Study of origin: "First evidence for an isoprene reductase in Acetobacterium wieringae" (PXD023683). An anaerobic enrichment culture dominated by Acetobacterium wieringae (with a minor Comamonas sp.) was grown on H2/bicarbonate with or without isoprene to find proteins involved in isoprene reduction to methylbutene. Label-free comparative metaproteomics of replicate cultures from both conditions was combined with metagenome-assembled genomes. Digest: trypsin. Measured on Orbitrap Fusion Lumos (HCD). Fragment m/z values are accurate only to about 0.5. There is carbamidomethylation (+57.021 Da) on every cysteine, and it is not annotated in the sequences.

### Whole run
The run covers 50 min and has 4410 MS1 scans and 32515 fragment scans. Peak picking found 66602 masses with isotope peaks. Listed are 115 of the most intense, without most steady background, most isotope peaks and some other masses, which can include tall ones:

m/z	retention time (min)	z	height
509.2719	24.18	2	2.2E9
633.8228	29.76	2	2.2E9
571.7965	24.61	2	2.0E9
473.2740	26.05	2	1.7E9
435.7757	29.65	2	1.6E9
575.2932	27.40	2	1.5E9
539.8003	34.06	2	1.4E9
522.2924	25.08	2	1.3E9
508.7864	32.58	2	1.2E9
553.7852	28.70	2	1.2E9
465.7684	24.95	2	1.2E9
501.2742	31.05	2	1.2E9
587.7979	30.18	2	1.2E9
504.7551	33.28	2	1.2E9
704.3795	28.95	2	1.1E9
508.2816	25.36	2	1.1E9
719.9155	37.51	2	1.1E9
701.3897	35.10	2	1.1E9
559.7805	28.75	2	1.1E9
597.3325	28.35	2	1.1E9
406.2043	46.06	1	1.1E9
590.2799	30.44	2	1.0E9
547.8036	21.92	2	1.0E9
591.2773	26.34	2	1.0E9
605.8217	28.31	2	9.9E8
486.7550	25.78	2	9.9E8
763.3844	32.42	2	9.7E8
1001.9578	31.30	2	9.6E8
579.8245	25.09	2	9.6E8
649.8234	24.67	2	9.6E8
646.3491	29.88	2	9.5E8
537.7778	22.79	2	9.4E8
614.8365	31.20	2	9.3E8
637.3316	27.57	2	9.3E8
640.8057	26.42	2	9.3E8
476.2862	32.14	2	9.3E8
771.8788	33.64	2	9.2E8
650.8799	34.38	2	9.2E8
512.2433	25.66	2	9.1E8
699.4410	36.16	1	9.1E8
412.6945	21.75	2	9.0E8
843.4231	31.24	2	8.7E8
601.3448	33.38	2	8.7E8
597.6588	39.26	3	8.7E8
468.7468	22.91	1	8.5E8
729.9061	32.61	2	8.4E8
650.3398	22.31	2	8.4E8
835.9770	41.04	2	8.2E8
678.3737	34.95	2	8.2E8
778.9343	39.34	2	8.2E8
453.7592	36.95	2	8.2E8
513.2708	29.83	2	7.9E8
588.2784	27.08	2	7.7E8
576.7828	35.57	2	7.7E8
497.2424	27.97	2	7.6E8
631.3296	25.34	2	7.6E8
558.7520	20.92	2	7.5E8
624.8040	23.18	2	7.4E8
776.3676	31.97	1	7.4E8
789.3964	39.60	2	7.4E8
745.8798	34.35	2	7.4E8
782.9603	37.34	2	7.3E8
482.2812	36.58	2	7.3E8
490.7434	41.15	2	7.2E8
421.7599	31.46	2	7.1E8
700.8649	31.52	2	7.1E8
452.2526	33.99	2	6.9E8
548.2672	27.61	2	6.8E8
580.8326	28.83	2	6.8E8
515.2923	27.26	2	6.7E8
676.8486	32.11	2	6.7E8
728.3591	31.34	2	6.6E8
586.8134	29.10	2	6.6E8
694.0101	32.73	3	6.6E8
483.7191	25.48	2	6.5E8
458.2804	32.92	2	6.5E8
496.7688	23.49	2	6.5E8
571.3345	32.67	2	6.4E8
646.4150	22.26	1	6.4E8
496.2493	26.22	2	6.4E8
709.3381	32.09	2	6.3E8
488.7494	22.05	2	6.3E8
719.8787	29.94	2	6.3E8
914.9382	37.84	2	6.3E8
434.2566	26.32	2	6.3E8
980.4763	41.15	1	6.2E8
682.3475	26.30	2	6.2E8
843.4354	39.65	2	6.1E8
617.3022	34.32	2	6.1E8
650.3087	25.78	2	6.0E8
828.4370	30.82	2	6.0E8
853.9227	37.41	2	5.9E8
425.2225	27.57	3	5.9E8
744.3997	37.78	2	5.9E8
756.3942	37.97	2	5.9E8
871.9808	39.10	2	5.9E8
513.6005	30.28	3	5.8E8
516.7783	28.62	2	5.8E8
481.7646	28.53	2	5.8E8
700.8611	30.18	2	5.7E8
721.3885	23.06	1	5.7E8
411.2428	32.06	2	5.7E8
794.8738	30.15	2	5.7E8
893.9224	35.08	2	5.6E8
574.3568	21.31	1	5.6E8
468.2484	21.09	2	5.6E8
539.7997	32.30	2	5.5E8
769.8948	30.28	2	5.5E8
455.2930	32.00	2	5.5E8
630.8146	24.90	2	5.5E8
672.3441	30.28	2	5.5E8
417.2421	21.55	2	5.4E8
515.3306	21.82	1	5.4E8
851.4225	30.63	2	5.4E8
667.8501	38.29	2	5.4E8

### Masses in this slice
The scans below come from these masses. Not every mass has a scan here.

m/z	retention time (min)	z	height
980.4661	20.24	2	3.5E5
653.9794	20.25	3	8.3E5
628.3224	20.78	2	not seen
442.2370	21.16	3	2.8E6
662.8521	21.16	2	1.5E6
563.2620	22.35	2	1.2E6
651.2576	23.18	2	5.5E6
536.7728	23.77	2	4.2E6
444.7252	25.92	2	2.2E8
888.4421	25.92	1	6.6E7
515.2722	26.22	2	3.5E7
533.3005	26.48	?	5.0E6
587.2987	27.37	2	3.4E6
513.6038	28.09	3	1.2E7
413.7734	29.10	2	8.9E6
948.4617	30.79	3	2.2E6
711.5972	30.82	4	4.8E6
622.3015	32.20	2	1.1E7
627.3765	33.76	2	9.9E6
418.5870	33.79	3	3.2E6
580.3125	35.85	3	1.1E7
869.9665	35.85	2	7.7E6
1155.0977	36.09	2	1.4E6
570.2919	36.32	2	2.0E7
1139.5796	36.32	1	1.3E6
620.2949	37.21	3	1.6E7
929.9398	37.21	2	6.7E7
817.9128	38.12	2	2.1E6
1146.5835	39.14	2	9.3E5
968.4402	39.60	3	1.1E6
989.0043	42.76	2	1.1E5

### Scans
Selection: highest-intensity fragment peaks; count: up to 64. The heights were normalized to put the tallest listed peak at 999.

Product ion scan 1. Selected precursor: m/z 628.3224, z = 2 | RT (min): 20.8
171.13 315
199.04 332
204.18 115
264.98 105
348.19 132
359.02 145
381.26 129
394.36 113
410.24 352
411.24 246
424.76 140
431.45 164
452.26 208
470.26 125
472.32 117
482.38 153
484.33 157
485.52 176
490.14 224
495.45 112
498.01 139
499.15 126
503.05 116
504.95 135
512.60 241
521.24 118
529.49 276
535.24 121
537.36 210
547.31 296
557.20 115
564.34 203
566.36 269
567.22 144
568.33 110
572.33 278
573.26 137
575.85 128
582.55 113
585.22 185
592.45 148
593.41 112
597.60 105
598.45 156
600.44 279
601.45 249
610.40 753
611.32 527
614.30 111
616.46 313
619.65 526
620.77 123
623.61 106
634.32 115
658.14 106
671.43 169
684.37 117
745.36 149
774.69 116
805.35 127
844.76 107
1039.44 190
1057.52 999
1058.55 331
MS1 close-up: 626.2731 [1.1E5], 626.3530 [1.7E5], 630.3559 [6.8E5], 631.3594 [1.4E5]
Putative IDs:
1) VVSGNQVSHSNK, 0.99
What each peak is:
ion	m/z
a2	171.13
b2	199.04
y3	348.19
y10^2+	529.49
y5	572.33
y5 13C	573.26
b6	585.22
precursor-H2O^2+	619.65
y6	671.43
b7	684.37
y10	1057.52
y10 13C	1058.55

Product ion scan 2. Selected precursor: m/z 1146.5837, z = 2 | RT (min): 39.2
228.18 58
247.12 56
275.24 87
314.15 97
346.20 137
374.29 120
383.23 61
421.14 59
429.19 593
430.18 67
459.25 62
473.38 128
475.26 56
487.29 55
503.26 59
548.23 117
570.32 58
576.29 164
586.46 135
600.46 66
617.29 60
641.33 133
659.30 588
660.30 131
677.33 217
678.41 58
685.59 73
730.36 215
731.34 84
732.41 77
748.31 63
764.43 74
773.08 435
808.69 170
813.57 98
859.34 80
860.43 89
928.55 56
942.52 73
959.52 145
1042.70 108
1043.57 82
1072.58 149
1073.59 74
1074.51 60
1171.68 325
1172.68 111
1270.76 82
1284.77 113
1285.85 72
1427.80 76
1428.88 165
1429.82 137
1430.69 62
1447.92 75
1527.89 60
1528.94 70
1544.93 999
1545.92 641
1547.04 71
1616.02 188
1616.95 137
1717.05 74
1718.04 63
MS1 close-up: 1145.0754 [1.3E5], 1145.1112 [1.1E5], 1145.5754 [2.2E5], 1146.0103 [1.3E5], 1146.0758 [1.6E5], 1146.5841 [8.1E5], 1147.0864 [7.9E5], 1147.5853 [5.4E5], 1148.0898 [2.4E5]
Putative IDs:
1) [Gln->pyro-Glu]-QAMDFTAPYLENDQVIVVKK, 0.99
What each peak is:
ion	m/z
y2	275.24
b3	314.15
y3	374.29
b4	429.19
b4 13C	430.18
y4	473.38
a5	548.23
b5	576.29
y5	586.46
b6-H2O	659.30
b6	677.33
b6 13C	678.41
y6	685.59
b7-H2O	730.36
b7	748.31
y13^2+	773.08
y14^2+	808.69
y7	813.57
y15^2+	859.34
y8	928.55
y9	1042.70
y9 13C	1043.57
y10	1171.68
y10 13C	1172.68
y11	1284.77
y11 13C	1285.85
y12	1447.92
y13-NH3	1527.89
y13-NH3 13C	1528.94
y13	1544.93
y13 13C	1545.92
y14	1616.02
y14 13C	1616.95
y15	1717.05
y15 13C	1718.04

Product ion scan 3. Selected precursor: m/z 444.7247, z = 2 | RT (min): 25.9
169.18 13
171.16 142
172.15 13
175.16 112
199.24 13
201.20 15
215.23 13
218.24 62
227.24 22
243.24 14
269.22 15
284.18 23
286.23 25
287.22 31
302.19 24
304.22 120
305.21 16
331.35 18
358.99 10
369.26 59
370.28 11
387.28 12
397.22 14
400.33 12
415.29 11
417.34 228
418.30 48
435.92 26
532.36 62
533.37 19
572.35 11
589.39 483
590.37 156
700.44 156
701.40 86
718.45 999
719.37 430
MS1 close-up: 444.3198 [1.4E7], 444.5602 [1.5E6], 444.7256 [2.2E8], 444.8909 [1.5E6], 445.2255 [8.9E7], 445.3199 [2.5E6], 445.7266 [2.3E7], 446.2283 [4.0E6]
Putative IDs:
1) GIEGDIER, 0.99
What each peak is:
ion	m/z
b2	171.16
y1	175.16
y2-NH3	287.22
y2	304.22
y3	417.34
y3 13C	418.30
precursor-H2O^2+	435.92
y4	532.36
y4 13C	533.37
y5	589.39
y5 13C	590.37
y6-H2O	700.44
y6	718.45
y6 13C	719.37

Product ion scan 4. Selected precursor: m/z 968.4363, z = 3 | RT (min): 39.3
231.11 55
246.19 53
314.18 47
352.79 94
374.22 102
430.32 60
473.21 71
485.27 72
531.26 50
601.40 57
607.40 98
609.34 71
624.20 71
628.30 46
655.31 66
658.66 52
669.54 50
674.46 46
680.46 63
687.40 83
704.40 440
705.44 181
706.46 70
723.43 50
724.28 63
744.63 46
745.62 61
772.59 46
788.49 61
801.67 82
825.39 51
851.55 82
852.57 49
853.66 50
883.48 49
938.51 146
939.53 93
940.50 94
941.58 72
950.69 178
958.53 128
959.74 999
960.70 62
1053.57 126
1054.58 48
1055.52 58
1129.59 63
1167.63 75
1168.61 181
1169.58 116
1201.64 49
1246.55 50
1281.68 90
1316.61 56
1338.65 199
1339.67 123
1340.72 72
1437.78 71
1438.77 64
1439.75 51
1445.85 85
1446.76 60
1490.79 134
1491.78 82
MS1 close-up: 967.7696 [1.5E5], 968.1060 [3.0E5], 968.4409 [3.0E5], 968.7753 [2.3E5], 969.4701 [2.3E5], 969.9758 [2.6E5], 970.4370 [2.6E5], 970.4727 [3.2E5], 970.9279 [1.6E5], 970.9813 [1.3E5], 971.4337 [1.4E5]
Putative IDs:
1) TEDNANN[Deamidated]DDKTFVVGLDDSFPPMGFR selected as M+1, 0.50
2) TEDNANNDDKTFVVGLDDSFPPMGFR selected as M+2, 0.20
3) TEDNAN[Deamidated]NDDKTFVVGLDDSFPPMGFR selected as M+1, 0.15
4) other, 0.15
What each peak is, assuming the first:
ion	m/z
b2	231.11
y6^2+	352.79
b5	531.26
y5	607.40
b6-NH3	628.30
y6-NH3	687.40
y6	704.40
y6 13C	705.44
y7	851.55
y7 13C	852.57
y8	938.51
y8 13C	939.53
y9	1053.57
y9 13C	1054.58
y20^2+	1129.59
y10	1168.61
y10 13C	1169.58
y11	1281.68
y12	1338.65
y12 13C	1339.67
y13	1437.78
y13 13C	1438.77

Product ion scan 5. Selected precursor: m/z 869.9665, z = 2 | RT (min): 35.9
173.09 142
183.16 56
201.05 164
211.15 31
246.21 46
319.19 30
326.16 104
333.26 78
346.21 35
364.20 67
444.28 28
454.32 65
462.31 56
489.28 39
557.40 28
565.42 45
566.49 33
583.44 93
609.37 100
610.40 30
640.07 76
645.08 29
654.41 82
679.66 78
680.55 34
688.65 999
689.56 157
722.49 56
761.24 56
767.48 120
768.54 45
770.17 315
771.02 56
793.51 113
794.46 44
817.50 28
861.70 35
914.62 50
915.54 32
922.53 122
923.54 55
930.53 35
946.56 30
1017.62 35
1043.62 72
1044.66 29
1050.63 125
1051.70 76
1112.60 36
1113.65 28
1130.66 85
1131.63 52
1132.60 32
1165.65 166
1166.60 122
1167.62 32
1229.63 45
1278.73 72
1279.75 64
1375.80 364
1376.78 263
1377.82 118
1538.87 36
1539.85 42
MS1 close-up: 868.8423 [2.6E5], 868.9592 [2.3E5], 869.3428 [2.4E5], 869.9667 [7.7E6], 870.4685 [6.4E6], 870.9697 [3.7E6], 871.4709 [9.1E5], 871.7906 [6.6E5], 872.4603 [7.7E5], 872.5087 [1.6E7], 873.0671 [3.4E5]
Putative IDs:
1) SLYPLDKEAIFESVK, 0.99
What each peak is:
ion	m/z
a2	173.09
b2-H2O	183.16
b2	201.05
y2	246.21
y3	333.26
b3-H2O	346.21
b3	364.20
y4	462.31
y10^2+	583.44
y5	609.37
y5 13C	610.40
y11^2+	640.07
y12^2+	688.65
y6	722.49
y13^2+	770.17
y7	793.51
y7 13C	794.46
b7	817.50
y8	922.53
y8 13C	923.54
b8	946.56
b9	1017.62
y9	1050.63
y9 13C	1051.70
b10-H2O	1112.60
b10	1130.66
b10 13C	1131.63
y10	1165.65
y10 13C	1166.60
y11	1278.73
y11 13C	1279.75
y12	1375.80
y12 13C	1376.78
y13	1538.87
y13 13C	1539.85

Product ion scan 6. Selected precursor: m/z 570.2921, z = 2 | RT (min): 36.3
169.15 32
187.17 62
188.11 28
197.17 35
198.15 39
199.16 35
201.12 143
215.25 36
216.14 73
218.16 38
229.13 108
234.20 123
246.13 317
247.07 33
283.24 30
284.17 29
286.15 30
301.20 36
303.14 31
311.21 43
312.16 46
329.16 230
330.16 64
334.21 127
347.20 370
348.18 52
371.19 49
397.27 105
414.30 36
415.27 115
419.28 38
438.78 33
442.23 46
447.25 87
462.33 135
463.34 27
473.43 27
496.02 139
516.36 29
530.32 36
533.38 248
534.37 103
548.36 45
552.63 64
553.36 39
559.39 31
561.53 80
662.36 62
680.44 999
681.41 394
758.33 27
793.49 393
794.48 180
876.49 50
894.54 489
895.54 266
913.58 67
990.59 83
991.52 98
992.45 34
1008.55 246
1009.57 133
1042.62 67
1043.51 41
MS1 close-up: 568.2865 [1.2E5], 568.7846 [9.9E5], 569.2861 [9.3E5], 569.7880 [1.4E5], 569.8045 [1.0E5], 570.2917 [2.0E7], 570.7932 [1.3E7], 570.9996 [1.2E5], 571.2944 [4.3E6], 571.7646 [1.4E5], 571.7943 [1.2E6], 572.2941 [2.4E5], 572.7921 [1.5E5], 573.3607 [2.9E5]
Putative IDs:
1) MNTIFADLSK, 0.99
What each peak is:
ion	m/z
y2-H2O	216.14
a2	218.16
b2-NH3	229.13
y2	234.20
b2	246.13
b3-H2O	329.16
b3 or y3	347.20
y7^2+	397.27
b4-H2O	442.23
y4	462.33
y4 13C	463.34
y9-H2O^2+	496.02
y5-NH3	516.36
y5	533.38
y5 13C	534.37
y6-H2O	662.36
y6	680.44
y6 13C	681.41
y7	793.49
y7 13C	794.48
y8-H2O	876.49
y8	894.54
y8 13C	895.54
y9-H2O	990.59
y9-NH3	991.52
y9-NH3 13C	992.45
y9	1008.55
y9 13C	1009.57

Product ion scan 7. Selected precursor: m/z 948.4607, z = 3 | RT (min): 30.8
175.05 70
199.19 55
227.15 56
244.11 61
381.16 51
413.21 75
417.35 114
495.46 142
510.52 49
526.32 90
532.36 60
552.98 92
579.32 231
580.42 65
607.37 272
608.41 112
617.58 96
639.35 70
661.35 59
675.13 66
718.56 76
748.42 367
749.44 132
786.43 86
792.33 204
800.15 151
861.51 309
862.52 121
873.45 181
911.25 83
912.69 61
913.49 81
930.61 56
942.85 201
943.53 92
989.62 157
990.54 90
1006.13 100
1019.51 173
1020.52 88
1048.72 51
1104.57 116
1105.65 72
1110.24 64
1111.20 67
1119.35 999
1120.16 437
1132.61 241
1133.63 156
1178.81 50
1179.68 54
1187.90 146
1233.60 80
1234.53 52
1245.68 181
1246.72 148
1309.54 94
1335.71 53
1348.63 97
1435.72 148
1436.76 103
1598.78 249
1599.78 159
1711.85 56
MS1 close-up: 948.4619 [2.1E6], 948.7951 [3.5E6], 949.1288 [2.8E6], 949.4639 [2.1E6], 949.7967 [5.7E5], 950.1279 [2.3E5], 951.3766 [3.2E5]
Putative IDs:
1) LLNEHPEADLIYSDEDKLSEDNKR, 0.99
What each peak is:
ion	m/z
y1	175.05
a2	199.19
b2	227.15
y3	417.35
y8^2+	495.46
b9^2+	510.52
y4	532.36
y9^2+	552.98
a5	579.32
b5	607.37
b5 13C	608.41
y10^2+	617.58
y5	661.35
y11^2+	675.13
y12^2+	718.56
y6	748.42
y6 13C	749.44
y20^3+	792.33
y13^2+	800.15
y7	861.51
y7 13C	862.52
y22^3+	873.45
precursor-H2O^3+	942.85
y8	989.62
y8 13C	990.54
y17^2+	1006.13
b9	1019.51
b9 13C	1020.52
b18^2+	1048.72
y9	1104.57
y9 13C	1105.65
y19-H2O^2+	1110.24
y19^2+	1119.35
b10	1132.61
b10 13C	1133.63
y20-H2O^2+	1178.81
y20^2+	1187.90
y10	1233.60
y10 13C	1234.53
b11	1245.68
b11 13C	1246.72
y22^2+	1309.54
y11	1348.63
y12	1435.72
y12 13C	1436.76
y13	1598.78
y13 13C	1599.78
y14	1711.85

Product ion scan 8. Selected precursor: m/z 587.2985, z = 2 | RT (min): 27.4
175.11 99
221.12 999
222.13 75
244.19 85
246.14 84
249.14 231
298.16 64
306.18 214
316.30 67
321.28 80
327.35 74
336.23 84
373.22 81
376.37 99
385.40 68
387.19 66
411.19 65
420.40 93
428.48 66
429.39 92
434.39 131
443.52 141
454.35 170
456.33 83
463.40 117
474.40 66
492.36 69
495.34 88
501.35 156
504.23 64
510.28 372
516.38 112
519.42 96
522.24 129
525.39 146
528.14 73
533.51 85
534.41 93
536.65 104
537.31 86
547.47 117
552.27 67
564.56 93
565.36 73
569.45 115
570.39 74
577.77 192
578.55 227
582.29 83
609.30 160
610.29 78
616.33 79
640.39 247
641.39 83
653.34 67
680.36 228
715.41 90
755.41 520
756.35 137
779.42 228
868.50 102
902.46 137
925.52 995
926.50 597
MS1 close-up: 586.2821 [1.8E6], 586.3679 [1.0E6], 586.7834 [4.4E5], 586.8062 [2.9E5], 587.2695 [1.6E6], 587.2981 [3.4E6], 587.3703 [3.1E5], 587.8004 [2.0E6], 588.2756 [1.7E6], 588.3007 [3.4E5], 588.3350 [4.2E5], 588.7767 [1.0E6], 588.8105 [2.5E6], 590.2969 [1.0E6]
Putative IDs:
1) TFGIDGEHAVK, 0.99
What each peak is:
ion	m/z
a2	221.12
y2	246.14
b2	249.14
b3	306.18
y4	454.35
y9^2+	463.40
b5	534.41
precursor-H2O^2+	578.55
y6	640.39
y6 13C	641.39
y7	755.41
y7 13C	756.35
y8	868.50
y9	925.52
y9 13C	926.50

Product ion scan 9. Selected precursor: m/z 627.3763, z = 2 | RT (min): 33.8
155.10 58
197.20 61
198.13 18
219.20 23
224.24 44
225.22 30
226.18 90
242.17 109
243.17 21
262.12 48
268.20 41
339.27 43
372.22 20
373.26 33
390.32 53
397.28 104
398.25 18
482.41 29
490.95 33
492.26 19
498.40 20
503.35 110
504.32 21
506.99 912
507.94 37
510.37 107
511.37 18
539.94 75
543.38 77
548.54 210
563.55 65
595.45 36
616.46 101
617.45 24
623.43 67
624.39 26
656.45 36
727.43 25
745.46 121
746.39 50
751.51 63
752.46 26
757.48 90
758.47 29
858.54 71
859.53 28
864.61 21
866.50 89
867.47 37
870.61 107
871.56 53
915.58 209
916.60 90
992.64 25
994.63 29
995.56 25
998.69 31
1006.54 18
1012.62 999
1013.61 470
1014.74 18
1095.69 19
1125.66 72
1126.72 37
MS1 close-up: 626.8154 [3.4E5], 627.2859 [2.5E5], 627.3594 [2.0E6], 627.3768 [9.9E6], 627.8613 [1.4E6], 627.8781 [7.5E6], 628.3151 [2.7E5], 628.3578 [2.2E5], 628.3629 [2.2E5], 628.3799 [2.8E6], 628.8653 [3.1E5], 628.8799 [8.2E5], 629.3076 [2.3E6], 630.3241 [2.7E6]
Putative IDs:
1) KLPGIEILQDK, 0.99
What each peak is:
ion	m/z
b2-H2O	224.24
b2	242.17
y2	262.12
b3	339.27
y3-H2O	372.22
y3	390.32
y4	503.35
y4 13C	504.32
y9^2+	506.99
y10^2+	563.55
y5	616.46
y5 13C	617.45
y6-H2O	727.43
y6	745.46
y6 13C	746.39
b7	751.51
b7 13C	752.46
y7	858.54
y7 13C	859.53
b8	864.61
y8	915.58
y8 13C	916.60
b9	992.64
y9-H2O	994.63
y9	1012.62
y9 13C	1013.61
y10	1125.66
y10 13C	1126.72

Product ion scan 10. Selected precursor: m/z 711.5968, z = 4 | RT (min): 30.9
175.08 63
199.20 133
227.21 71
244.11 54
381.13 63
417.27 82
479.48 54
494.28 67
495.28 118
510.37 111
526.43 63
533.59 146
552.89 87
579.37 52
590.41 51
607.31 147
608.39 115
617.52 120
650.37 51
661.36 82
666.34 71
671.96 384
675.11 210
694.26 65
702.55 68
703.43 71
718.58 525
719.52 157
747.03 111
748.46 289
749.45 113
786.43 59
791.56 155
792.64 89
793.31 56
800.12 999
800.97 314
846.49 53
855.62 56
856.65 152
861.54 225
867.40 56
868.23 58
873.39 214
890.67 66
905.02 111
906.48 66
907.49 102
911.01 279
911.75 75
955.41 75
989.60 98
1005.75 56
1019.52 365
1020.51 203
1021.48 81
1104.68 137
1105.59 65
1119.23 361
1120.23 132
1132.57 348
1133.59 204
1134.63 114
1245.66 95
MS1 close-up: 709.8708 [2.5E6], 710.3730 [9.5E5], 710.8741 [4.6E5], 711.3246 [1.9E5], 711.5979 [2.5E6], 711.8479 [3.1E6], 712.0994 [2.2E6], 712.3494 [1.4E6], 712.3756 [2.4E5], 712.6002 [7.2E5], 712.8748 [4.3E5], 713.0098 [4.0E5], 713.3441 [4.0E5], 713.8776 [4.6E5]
The same neutral mass as scan 7, in a different charge state and at about the same time. The peaks in common include that scan's y9, y9^2+, y10^2+, y11^2+, y12^2+, y13^2+, y19^2+ and y22^3+.
Putative IDs:
1) LLNEHPEADLIYSDEDKLSEDNKR, 0.99
What each peak is:
ion	m/z
y1	175.08
a2	199.20
b2	227.21
y3	417.27
y8^2+	495.28
b9^2+	510.37
y13^3+	533.59
y9^2+	552.89
a5	579.37
b5-NH3	590.41
b5	607.31
y10^2+	617.52
y5	661.36
y11^2+	675.11
y12^2+	718.58
y6	748.46
y6 13C	749.45
y13^2+	800.12
y14^2+	856.65
y7	861.54
y22^3+	873.39
y23^3+	911.01
y8	989.60
b9	1019.52
b9 13C	1020.51
y9	1104.68
y9 13C	1105.59
y19^2+	1119.23
b10	1132.57
b10 13C	1133.59
b11	1245.66

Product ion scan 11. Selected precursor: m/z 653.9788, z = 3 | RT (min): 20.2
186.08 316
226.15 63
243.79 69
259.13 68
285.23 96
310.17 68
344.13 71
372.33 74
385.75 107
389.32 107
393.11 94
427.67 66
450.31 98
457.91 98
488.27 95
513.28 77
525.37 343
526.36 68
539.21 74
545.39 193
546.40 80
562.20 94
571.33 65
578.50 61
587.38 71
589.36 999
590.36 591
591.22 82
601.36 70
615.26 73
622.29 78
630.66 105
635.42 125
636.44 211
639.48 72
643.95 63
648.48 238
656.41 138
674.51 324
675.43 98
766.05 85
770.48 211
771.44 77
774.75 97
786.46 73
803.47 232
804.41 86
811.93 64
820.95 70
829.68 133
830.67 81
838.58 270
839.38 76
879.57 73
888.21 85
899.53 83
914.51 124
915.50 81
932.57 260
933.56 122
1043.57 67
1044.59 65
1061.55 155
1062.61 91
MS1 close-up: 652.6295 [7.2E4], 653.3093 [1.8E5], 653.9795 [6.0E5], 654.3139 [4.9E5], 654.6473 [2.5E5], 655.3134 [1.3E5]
Putative IDs:
1) ANVKENNEEEEEGVNKK, 0.99
What each peak is:
ion	m/z
b2	186.08
b3	285.23
y3-NH3	372.33
b7^2+	385.75
y3	389.32
b8^2+	450.31
y8-H2O^2+	457.91
y4	488.27
b5-NH3	525.37
b5-NH3 13C	526.36
y5	545.39
y5 13C	546.40
y16^3+	630.66
b6	656.41
y6	674.51
y6 13C	675.43
b7	770.48
b7 13C	771.44
y13^2+	774.75
y7	803.47
y7 13C	804.41
y14^2+	838.58
y15^2+	888.21
b8	899.53
y8-H2O	914.51
y8-H2O 13C	915.50
y8	932.57
y8 13C	933.56
y9-H2O	1043.57
y9	1061.55
y9 13C	1062.61

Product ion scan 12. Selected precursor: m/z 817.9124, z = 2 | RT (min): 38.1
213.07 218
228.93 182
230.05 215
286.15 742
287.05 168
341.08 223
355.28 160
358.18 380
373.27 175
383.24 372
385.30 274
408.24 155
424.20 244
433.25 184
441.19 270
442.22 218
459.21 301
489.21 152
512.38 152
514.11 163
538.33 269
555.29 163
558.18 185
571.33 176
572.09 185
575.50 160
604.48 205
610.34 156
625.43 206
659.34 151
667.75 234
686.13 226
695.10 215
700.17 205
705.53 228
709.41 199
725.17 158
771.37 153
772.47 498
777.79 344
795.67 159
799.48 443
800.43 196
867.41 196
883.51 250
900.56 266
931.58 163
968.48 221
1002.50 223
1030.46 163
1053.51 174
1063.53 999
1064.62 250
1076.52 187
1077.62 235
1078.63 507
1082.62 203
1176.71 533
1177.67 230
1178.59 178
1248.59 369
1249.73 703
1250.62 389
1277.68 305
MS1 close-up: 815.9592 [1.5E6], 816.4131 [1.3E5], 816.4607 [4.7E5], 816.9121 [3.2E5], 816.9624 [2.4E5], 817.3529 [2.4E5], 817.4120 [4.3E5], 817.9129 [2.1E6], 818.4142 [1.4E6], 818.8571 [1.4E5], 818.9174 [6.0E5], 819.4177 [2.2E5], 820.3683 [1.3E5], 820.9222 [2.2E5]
Putative IDs:
1) DNQTLYQFIEHVK, 0.99
What each peak is:
ion	m/z
b2-NH3	213.07
b2	230.05
b3-NH3	341.08
b3	358.18
y3	383.24
b4-H2O	441.19
b4	459.21
y4	512.38
b5-NH3	555.29
y5	625.43
y6	772.47
y7-NH3	883.51
y7	900.56
y8	1063.53
y8 13C	1064.62
y9	1176.71
y9 13C	1177.67
y10	1277.68

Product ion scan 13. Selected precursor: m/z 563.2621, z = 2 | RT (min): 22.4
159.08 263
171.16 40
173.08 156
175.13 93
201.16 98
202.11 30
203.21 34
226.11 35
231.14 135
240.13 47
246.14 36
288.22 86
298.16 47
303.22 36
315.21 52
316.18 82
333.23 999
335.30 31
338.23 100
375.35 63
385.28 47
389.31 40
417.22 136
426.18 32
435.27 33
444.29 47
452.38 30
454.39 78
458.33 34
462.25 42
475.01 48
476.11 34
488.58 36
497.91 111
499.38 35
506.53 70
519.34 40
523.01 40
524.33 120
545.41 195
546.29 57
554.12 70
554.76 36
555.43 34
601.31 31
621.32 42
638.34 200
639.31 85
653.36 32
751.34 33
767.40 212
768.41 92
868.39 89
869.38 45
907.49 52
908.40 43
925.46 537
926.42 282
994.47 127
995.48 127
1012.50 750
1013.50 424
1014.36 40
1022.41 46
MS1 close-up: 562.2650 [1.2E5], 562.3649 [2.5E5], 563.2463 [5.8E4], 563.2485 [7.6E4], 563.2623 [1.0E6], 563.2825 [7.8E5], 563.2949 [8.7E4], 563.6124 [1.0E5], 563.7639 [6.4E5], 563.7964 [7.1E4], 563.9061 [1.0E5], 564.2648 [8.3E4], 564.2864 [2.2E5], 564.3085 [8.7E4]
Putative IDs:
1) ISGTENGEYR, 0.99
What each peak is:
ion	m/z
a2	173.08
y1	175.13
b2	201.16
b3-H2O	240.13
y2	338.23
y9-H2O^2+	497.91
y4	524.33
y5-NH3	621.32
y5	638.34
y5 13C	639.31
y6	767.40
y6 13C	768.41
y7	868.39
y7 13C	869.38
y8-H2O	907.49
y8	925.46
y8 13C	926.42
y9-H2O	994.47
y9	1012.50
y9 13C	1013.50

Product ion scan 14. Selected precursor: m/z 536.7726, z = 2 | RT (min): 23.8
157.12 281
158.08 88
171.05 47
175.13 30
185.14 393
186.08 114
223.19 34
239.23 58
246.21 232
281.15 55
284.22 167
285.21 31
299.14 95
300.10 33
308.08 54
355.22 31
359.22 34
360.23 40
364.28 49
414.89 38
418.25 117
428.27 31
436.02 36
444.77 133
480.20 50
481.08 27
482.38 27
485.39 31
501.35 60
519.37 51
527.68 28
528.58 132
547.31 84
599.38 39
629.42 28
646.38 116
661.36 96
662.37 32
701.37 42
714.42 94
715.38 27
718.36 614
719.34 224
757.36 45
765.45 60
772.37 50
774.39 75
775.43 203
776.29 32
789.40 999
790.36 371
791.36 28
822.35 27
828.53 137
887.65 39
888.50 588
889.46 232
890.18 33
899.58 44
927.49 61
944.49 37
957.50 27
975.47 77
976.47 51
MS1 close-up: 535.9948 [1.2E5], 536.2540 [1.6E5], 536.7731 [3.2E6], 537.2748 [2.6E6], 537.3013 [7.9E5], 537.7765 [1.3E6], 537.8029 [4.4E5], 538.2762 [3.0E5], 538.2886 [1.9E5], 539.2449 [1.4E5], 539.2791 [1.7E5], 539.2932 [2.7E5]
Putative IDs:
1) ALVAGNEGDAR, 0.99
What each peak is:
ion	m/z
y1-H2O or a2	157.12
y1	175.13
b2	185.14
y2	246.21
b3	284.22
b4	355.22
y4	418.25
y9^2+	444.77
y10^2+	501.35
precursor-NH3^2+	528.58
y5	547.31
y6	661.36
y6 13C	662.37
y7-NH3	701.37
y7	718.36
y7 13C	719.34
y8-NH3	772.37
y8	789.40
y8 13C	790.36
y9	888.50
y9 13C	889.46

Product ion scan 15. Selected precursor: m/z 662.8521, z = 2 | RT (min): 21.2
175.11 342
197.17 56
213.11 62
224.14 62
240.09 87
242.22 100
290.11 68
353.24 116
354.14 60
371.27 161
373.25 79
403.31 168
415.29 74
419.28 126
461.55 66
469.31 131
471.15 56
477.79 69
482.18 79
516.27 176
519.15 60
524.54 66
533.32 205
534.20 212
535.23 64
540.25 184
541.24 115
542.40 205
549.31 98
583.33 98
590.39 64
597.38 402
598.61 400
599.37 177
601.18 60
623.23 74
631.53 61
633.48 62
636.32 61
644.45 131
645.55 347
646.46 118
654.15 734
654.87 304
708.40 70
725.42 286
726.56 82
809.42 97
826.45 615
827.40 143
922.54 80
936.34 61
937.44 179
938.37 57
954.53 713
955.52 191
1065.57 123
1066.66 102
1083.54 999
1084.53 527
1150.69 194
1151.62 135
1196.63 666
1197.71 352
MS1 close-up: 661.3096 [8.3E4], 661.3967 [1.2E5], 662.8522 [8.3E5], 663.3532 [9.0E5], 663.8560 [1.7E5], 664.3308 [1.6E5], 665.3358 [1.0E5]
Putative IDs:
1) KLEQTQGHLDR, 0.99
What each peak is:
ion	m/z
y1	175.11
b2-H2O	224.14
b2	242.22
y2	290.11
b3-H2O	353.24
b3	371.27
y3	403.31
y8^2+	477.79
b4-NH3	482.18
y9-H2O^2+	533.32
y4	540.25
y9^2+	542.40
b5-NH3	583.33
y5	597.38
precursor-H2O^2+	654.15
y6-NH3	708.40
y6	725.42
y6 13C	726.56
y7-NH3	809.42
y7	826.45
y7 13C	827.40
b8	922.54
y8-NH3	937.44
y8-NH3 13C	938.37
y8	954.53
y8 13C	955.52
y9-H2O	1065.57
y9-H2O 13C	1066.66
y9	1083.54
y9 13C	1084.53
b10	1150.69
b10 13C	1151.62
y10	1196.63
y10 13C	1197.71

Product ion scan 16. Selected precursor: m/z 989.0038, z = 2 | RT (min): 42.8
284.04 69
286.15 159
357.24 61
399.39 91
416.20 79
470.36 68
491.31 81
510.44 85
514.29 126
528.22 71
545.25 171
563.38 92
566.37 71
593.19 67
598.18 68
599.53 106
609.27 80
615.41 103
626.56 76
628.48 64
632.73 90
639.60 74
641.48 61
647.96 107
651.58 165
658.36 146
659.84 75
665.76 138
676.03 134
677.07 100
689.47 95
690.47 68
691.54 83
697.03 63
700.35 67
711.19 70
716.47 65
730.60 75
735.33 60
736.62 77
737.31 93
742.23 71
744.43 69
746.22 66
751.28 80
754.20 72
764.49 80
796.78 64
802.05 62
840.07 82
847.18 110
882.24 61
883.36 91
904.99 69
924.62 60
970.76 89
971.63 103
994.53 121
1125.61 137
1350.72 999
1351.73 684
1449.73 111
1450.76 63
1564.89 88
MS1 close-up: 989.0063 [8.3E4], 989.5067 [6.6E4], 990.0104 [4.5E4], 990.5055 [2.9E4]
Putative IDs:
1) EIGLDVPQMTELAYELR, 0.99
What each peak is:
ion	m/z
b5-H2O	510.44
b5	528.22
y9^2+ or y4-NH3	563.38
b6-H2O	609.27
y5	651.58
y11^2+	676.03
y12-H2O^2+	716.47
y6	764.49
y16^2+	924.62
y8	994.53
y9	1125.61
y11	1350.72
y11 13C	1351.73
y12	1449.73
y12 13C	1450.76
y13	1564.89

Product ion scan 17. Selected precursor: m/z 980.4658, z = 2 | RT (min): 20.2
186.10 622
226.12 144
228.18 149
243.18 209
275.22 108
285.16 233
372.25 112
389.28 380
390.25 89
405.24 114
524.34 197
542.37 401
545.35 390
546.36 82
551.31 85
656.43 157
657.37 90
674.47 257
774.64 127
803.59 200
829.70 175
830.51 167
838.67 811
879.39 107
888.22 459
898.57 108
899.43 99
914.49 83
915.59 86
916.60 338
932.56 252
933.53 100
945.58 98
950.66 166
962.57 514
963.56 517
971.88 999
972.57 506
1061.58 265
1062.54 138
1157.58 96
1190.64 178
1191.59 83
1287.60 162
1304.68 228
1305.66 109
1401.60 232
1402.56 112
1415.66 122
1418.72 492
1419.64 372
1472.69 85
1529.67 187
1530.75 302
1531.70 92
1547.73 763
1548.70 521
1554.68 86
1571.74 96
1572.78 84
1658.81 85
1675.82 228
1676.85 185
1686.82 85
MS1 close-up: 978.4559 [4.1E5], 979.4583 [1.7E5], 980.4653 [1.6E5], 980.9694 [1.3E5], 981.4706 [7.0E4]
The same neutral mass as scan 11, in a different charge state and at about the same time. Shared peaks include that scan's y5, y6, y7, y8, y9, y13^2+, y14^2+ and y15^2+.
Putative IDs:
1) ANVKENNEEEEEGVNKK, 0.99
What each peak is:
ion	m/z
b2	186.10
y2	275.22
b3	285.16
y3-NH3	372.25
y3	389.28
y3 13C	390.25
b5-H2O	524.34
b5	542.37
y5	545.35
y5 13C	546.36
b6	656.43
y6	674.47
y13^2+	774.64
y7	803.59
y14^2+	838.67
y15^2+	888.22
y8-H2O	914.49
y8-NH3	915.59
y8	932.56
y8 13C	933.53
precursor-H2O^2+	971.88
y9	1061.58
y9 13C	1062.54
b10	1157.58
y10	1190.64
y10 13C	1191.59
y11-NH3	1287.60
y11	1304.68
y11 13C	1305.66
y12-NH3	1401.60
y12-NH3 13C	1402.56
b12	1415.66
y12	1418.72
y12 13C	1419.64
b13	1472.69
y13-H2O	1529.67
y13-NH3	1530.75
y13-NH3 13C	1531.70
y13	1547.73
y13 13C	1548.70
b14-NH3	1554.68
b14	1571.74
b14 13C	1572.78
y14-NH3	1658.81
y14	1675.82
y14 13C	1676.85

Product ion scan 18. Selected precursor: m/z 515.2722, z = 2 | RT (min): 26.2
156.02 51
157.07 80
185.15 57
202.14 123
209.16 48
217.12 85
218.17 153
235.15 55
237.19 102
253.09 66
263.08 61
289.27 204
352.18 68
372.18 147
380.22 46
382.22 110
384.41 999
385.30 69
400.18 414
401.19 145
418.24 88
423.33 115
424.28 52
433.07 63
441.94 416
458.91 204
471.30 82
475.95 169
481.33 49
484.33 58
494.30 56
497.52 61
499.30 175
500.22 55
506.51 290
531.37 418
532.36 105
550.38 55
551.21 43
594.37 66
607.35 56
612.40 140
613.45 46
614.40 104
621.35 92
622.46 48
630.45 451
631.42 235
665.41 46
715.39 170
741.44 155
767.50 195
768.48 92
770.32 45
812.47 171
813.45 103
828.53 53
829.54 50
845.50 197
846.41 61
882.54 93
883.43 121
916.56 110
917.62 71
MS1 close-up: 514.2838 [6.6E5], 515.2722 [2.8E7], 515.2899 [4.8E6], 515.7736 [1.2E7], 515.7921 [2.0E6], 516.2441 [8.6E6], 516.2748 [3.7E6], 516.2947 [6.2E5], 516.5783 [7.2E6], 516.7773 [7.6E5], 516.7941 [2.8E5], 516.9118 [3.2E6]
Putative IDs:
1) FDHVLEAAK, 0.99
What each peak is:
ion	m/z
y2	218.17
a2	235.15
b2	263.08
y3	289.27
a3	372.18
b3-H2O	382.22
y7^2+	384.41
b3	400.18
b3 13C	401.19
y4	418.24
y8^2+	441.94
a4	471.30
b4-H2O	481.33
b4	499.30
b4 13C	500.22
precursor-H2O^2+	506.51
y5	531.37
y5 13C	532.36
b5-H2O	594.37
b5	612.40
y6	630.45
y6 13C	631.42
b6	741.44
y7	767.50
y7 13C	768.48
b7	812.47
b7 13C	813.45
y8	882.54
b8	883.43

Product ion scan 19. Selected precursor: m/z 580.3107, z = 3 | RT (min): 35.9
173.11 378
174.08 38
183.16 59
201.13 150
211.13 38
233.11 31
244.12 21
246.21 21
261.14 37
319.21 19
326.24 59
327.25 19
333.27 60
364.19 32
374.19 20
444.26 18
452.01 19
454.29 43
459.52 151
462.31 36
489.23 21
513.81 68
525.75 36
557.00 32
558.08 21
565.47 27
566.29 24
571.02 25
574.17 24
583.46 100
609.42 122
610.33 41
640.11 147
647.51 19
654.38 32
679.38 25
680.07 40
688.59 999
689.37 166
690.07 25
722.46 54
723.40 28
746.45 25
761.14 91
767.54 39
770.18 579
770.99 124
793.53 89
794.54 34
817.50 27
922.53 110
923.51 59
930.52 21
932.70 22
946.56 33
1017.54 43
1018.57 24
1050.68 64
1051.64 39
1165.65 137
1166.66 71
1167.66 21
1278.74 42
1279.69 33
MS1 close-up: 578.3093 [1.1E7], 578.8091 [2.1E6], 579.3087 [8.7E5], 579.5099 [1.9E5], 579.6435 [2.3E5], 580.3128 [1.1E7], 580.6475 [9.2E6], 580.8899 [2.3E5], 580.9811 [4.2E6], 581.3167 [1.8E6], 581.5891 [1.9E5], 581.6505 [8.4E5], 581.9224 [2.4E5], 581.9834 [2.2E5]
Same neutral mass as scan 5, at another charge and at about the same time. Shared peaks include that scan's y8, y9, y10, y10^2+, y11, y11^2+, y12^2+ and y13^2+.
Putative IDs:
1) SLYPLDKEAIFESVK, 0.99
What each peak is:
ion	m/z
a2	173.11
b2-H2O	183.16
b2	201.13
y2	246.21
y3	333.27
b3	364.19
y12^3+	459.52
y4	462.31
y9^2+	525.75
y10^2+	583.46
y5	609.42
y5 13C	610.33
y11^2+	640.11
y12^2+	688.59
y6	722.46
y6 13C	723.40
y13-H2O^2+	761.14
y13^2+	770.18
y7	793.53
y7 13C	794.54
b7	817.50
y8	922.53
y8 13C	923.51
b8	946.56
b9	1017.54
b9 13C	1018.57
y9	1050.68
y9 13C	1051.64
y10	1165.65
y10 13C	1166.66
y11	1278.74
y11 13C	1279.69

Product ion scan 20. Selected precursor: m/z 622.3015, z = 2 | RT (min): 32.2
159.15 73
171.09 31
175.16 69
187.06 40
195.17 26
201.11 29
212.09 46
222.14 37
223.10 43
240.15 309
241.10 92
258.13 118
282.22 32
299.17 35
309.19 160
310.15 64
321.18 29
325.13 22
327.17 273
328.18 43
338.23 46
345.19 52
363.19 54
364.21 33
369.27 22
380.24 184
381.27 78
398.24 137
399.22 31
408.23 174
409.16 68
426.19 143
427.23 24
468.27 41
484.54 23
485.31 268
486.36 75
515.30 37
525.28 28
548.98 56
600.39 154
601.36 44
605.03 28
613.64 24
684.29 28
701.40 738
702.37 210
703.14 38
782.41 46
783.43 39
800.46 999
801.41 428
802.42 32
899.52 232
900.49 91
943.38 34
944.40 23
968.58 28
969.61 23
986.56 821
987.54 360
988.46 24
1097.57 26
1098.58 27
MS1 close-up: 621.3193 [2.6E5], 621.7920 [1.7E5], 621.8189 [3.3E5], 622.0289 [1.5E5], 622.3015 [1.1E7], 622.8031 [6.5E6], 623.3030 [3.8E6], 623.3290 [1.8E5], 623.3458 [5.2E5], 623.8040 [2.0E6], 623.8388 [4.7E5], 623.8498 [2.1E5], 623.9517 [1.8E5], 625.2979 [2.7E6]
Putative IDs:
1) EQSVVTDFYR, 0.99
What each peak is:
ion	m/z
y1	175.16
b2-H2O	240.15
b2	258.13
y2-NH3	321.18
b3-H2O	327.17
y2	338.23
b3	345.19
b4-H2O	426.19
y3-NH3	468.27
y3	485.31
y3 13C	486.36
a5	515.30
b5-H2O	525.28
y4	600.39
y4 13C	601.36
y5-NH3	684.29
y5	701.40
y5 13C	702.37
y6-H2O	782.41
y6	800.46
y6 13C	801.41
y7	899.52
y7 13C	900.49
y8-H2O	968.58
y8	986.56
y8 13C	987.54
y9-NH3	1097.57

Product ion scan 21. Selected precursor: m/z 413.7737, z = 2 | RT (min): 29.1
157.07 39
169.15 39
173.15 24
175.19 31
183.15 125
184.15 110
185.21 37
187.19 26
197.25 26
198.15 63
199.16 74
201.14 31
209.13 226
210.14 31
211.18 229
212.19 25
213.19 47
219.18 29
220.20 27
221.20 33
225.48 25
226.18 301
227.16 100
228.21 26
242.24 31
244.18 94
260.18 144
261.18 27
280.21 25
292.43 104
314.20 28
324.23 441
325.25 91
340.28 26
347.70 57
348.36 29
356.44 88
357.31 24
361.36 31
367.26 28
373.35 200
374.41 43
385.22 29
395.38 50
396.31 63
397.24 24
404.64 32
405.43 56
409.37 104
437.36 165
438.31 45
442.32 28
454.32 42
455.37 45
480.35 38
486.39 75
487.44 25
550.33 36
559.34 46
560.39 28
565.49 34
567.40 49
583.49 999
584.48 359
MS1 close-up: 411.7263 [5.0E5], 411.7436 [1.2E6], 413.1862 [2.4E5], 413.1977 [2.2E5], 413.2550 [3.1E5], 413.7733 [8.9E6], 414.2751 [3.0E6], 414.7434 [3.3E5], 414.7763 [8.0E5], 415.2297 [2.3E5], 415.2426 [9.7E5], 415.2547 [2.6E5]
Putative IDs: no reliable match

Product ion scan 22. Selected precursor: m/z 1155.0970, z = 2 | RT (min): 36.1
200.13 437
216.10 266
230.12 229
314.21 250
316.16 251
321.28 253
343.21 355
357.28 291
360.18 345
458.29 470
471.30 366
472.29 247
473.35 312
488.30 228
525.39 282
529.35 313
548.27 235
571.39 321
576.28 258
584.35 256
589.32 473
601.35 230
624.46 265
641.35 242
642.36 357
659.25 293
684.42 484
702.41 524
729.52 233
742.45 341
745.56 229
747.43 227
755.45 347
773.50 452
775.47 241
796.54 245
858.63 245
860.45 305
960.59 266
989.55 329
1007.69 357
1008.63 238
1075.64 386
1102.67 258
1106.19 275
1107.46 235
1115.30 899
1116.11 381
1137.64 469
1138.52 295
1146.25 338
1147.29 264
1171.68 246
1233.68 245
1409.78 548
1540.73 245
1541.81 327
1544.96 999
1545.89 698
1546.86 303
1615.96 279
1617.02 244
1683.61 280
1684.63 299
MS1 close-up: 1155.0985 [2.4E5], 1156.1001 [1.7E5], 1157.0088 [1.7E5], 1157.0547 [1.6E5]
Relative to scan 2, the neutral mass is about 17.03 Da heavier. The peaks in common include that scan's y4, y10, y13 and y14.
Putative IDs:
1) QAMDFTAPYLENDQVIVVKK, 0.90
What each peak is:
ion	m/z
b2	200.13
b3-NH3	314.21
y3-NH3	357.28
y4	473.35
b5-NH3	576.28
b7-H2O	747.43
y7-NH3	796.54
precursor-H2O^2+	1146.25
y10	1171.68
y13	1544.96
y13 13C	1545.89
y14	1615.96
y14 13C	1617.02

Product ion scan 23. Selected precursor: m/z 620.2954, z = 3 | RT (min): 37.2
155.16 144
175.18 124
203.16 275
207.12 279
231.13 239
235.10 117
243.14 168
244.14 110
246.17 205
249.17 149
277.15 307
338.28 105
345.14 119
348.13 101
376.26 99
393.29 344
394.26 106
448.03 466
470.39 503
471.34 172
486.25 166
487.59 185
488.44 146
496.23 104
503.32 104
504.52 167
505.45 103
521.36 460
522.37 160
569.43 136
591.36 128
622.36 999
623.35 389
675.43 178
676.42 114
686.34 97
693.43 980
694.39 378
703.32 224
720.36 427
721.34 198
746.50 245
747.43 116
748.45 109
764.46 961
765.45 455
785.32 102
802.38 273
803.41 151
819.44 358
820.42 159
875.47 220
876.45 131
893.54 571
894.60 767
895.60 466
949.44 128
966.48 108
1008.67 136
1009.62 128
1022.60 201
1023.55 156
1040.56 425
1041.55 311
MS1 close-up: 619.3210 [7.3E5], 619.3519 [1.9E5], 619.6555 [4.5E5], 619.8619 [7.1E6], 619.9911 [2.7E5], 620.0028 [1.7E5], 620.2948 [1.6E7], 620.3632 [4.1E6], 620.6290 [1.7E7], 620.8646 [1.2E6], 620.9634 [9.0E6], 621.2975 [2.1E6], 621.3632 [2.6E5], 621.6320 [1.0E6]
Putative IDs:
1) AYNQNEVFEAATQFAR, 0.99
What each peak is:
ion	m/z
y1	175.18
a2	207.12
b2	235.10
y2	246.17
y3-NH3	376.26
y3	393.29
y3 13C	394.26
y4-H2O	503.32
y4	521.36
y4 13C	522.37
b5	591.36
y5	622.36
y5 13C	623.35
y6-H2O	675.43
y6	693.43
y6 13C	694.39
b6-NH3	703.32
b6	720.36
b6 13C	721.34
y7-H2O	746.50
y7	764.46
y7 13C	765.45
b7-NH3	802.38
b7-NH3 13C	803.41
b7	819.44
b7 13C	820.42
y8-H2O	875.47
y8-H2O 13C	876.45
y8	893.54
y15^2+	894.60
b8	966.48
y9-H2O	1022.60
y9-H2O 13C	1023.55
y9	1040.56
y9 13C	1041.55

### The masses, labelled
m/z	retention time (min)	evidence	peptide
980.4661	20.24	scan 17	ANVKENNEEEEEGVNKK
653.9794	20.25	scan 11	ANVKENNEEEEEGVNKK
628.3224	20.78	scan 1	VVSGNQVSHSNK
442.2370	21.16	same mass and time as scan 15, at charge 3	KLEQTQGHLDR
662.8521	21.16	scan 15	KLEQTQGHLDR
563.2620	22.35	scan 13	ISGTENGEYR
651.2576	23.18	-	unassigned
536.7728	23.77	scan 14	ALVAGNEGDAR
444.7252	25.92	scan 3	GIEGDIER
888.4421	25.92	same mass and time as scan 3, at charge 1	GIEGDIER
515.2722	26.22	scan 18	FDHVLEAAK
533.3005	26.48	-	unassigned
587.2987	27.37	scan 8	TFGIDGEHAVK
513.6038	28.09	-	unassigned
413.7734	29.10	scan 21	unassigned
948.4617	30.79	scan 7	LLNEHPEADLIYSDEDKLSEDNKR
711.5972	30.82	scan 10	LLNEHPEADLIYSDEDKLSEDNKR
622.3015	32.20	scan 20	EQSVVTDFYR
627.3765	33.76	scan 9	KLPGIEILQDK
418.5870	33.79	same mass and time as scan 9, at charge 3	KLPGIEILQDK
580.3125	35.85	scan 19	SLYPLDKEAIFESVK
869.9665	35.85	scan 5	SLYPLDKEAIFESVK
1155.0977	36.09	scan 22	QAMDFTAPYLENDQVIVVKK
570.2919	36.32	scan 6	MNTIFADLSK
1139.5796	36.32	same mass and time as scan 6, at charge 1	MNTIFADLSK
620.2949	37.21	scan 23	AYNQNEVFEAATQFAR
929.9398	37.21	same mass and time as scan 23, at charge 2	AYNQNEVFEAATQFAR
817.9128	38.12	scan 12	DNQTLYQFIEHVK
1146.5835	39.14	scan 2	[Gln->pyro-Glu]-QAMDFTAPYLENDQVIVVKK
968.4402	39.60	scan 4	TEDNANN[Deamidated]DDKTFVVGLDDSFPPMGFR selected as M+1 (uncertain)
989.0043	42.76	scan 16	EIGLDVPQMTELAYELR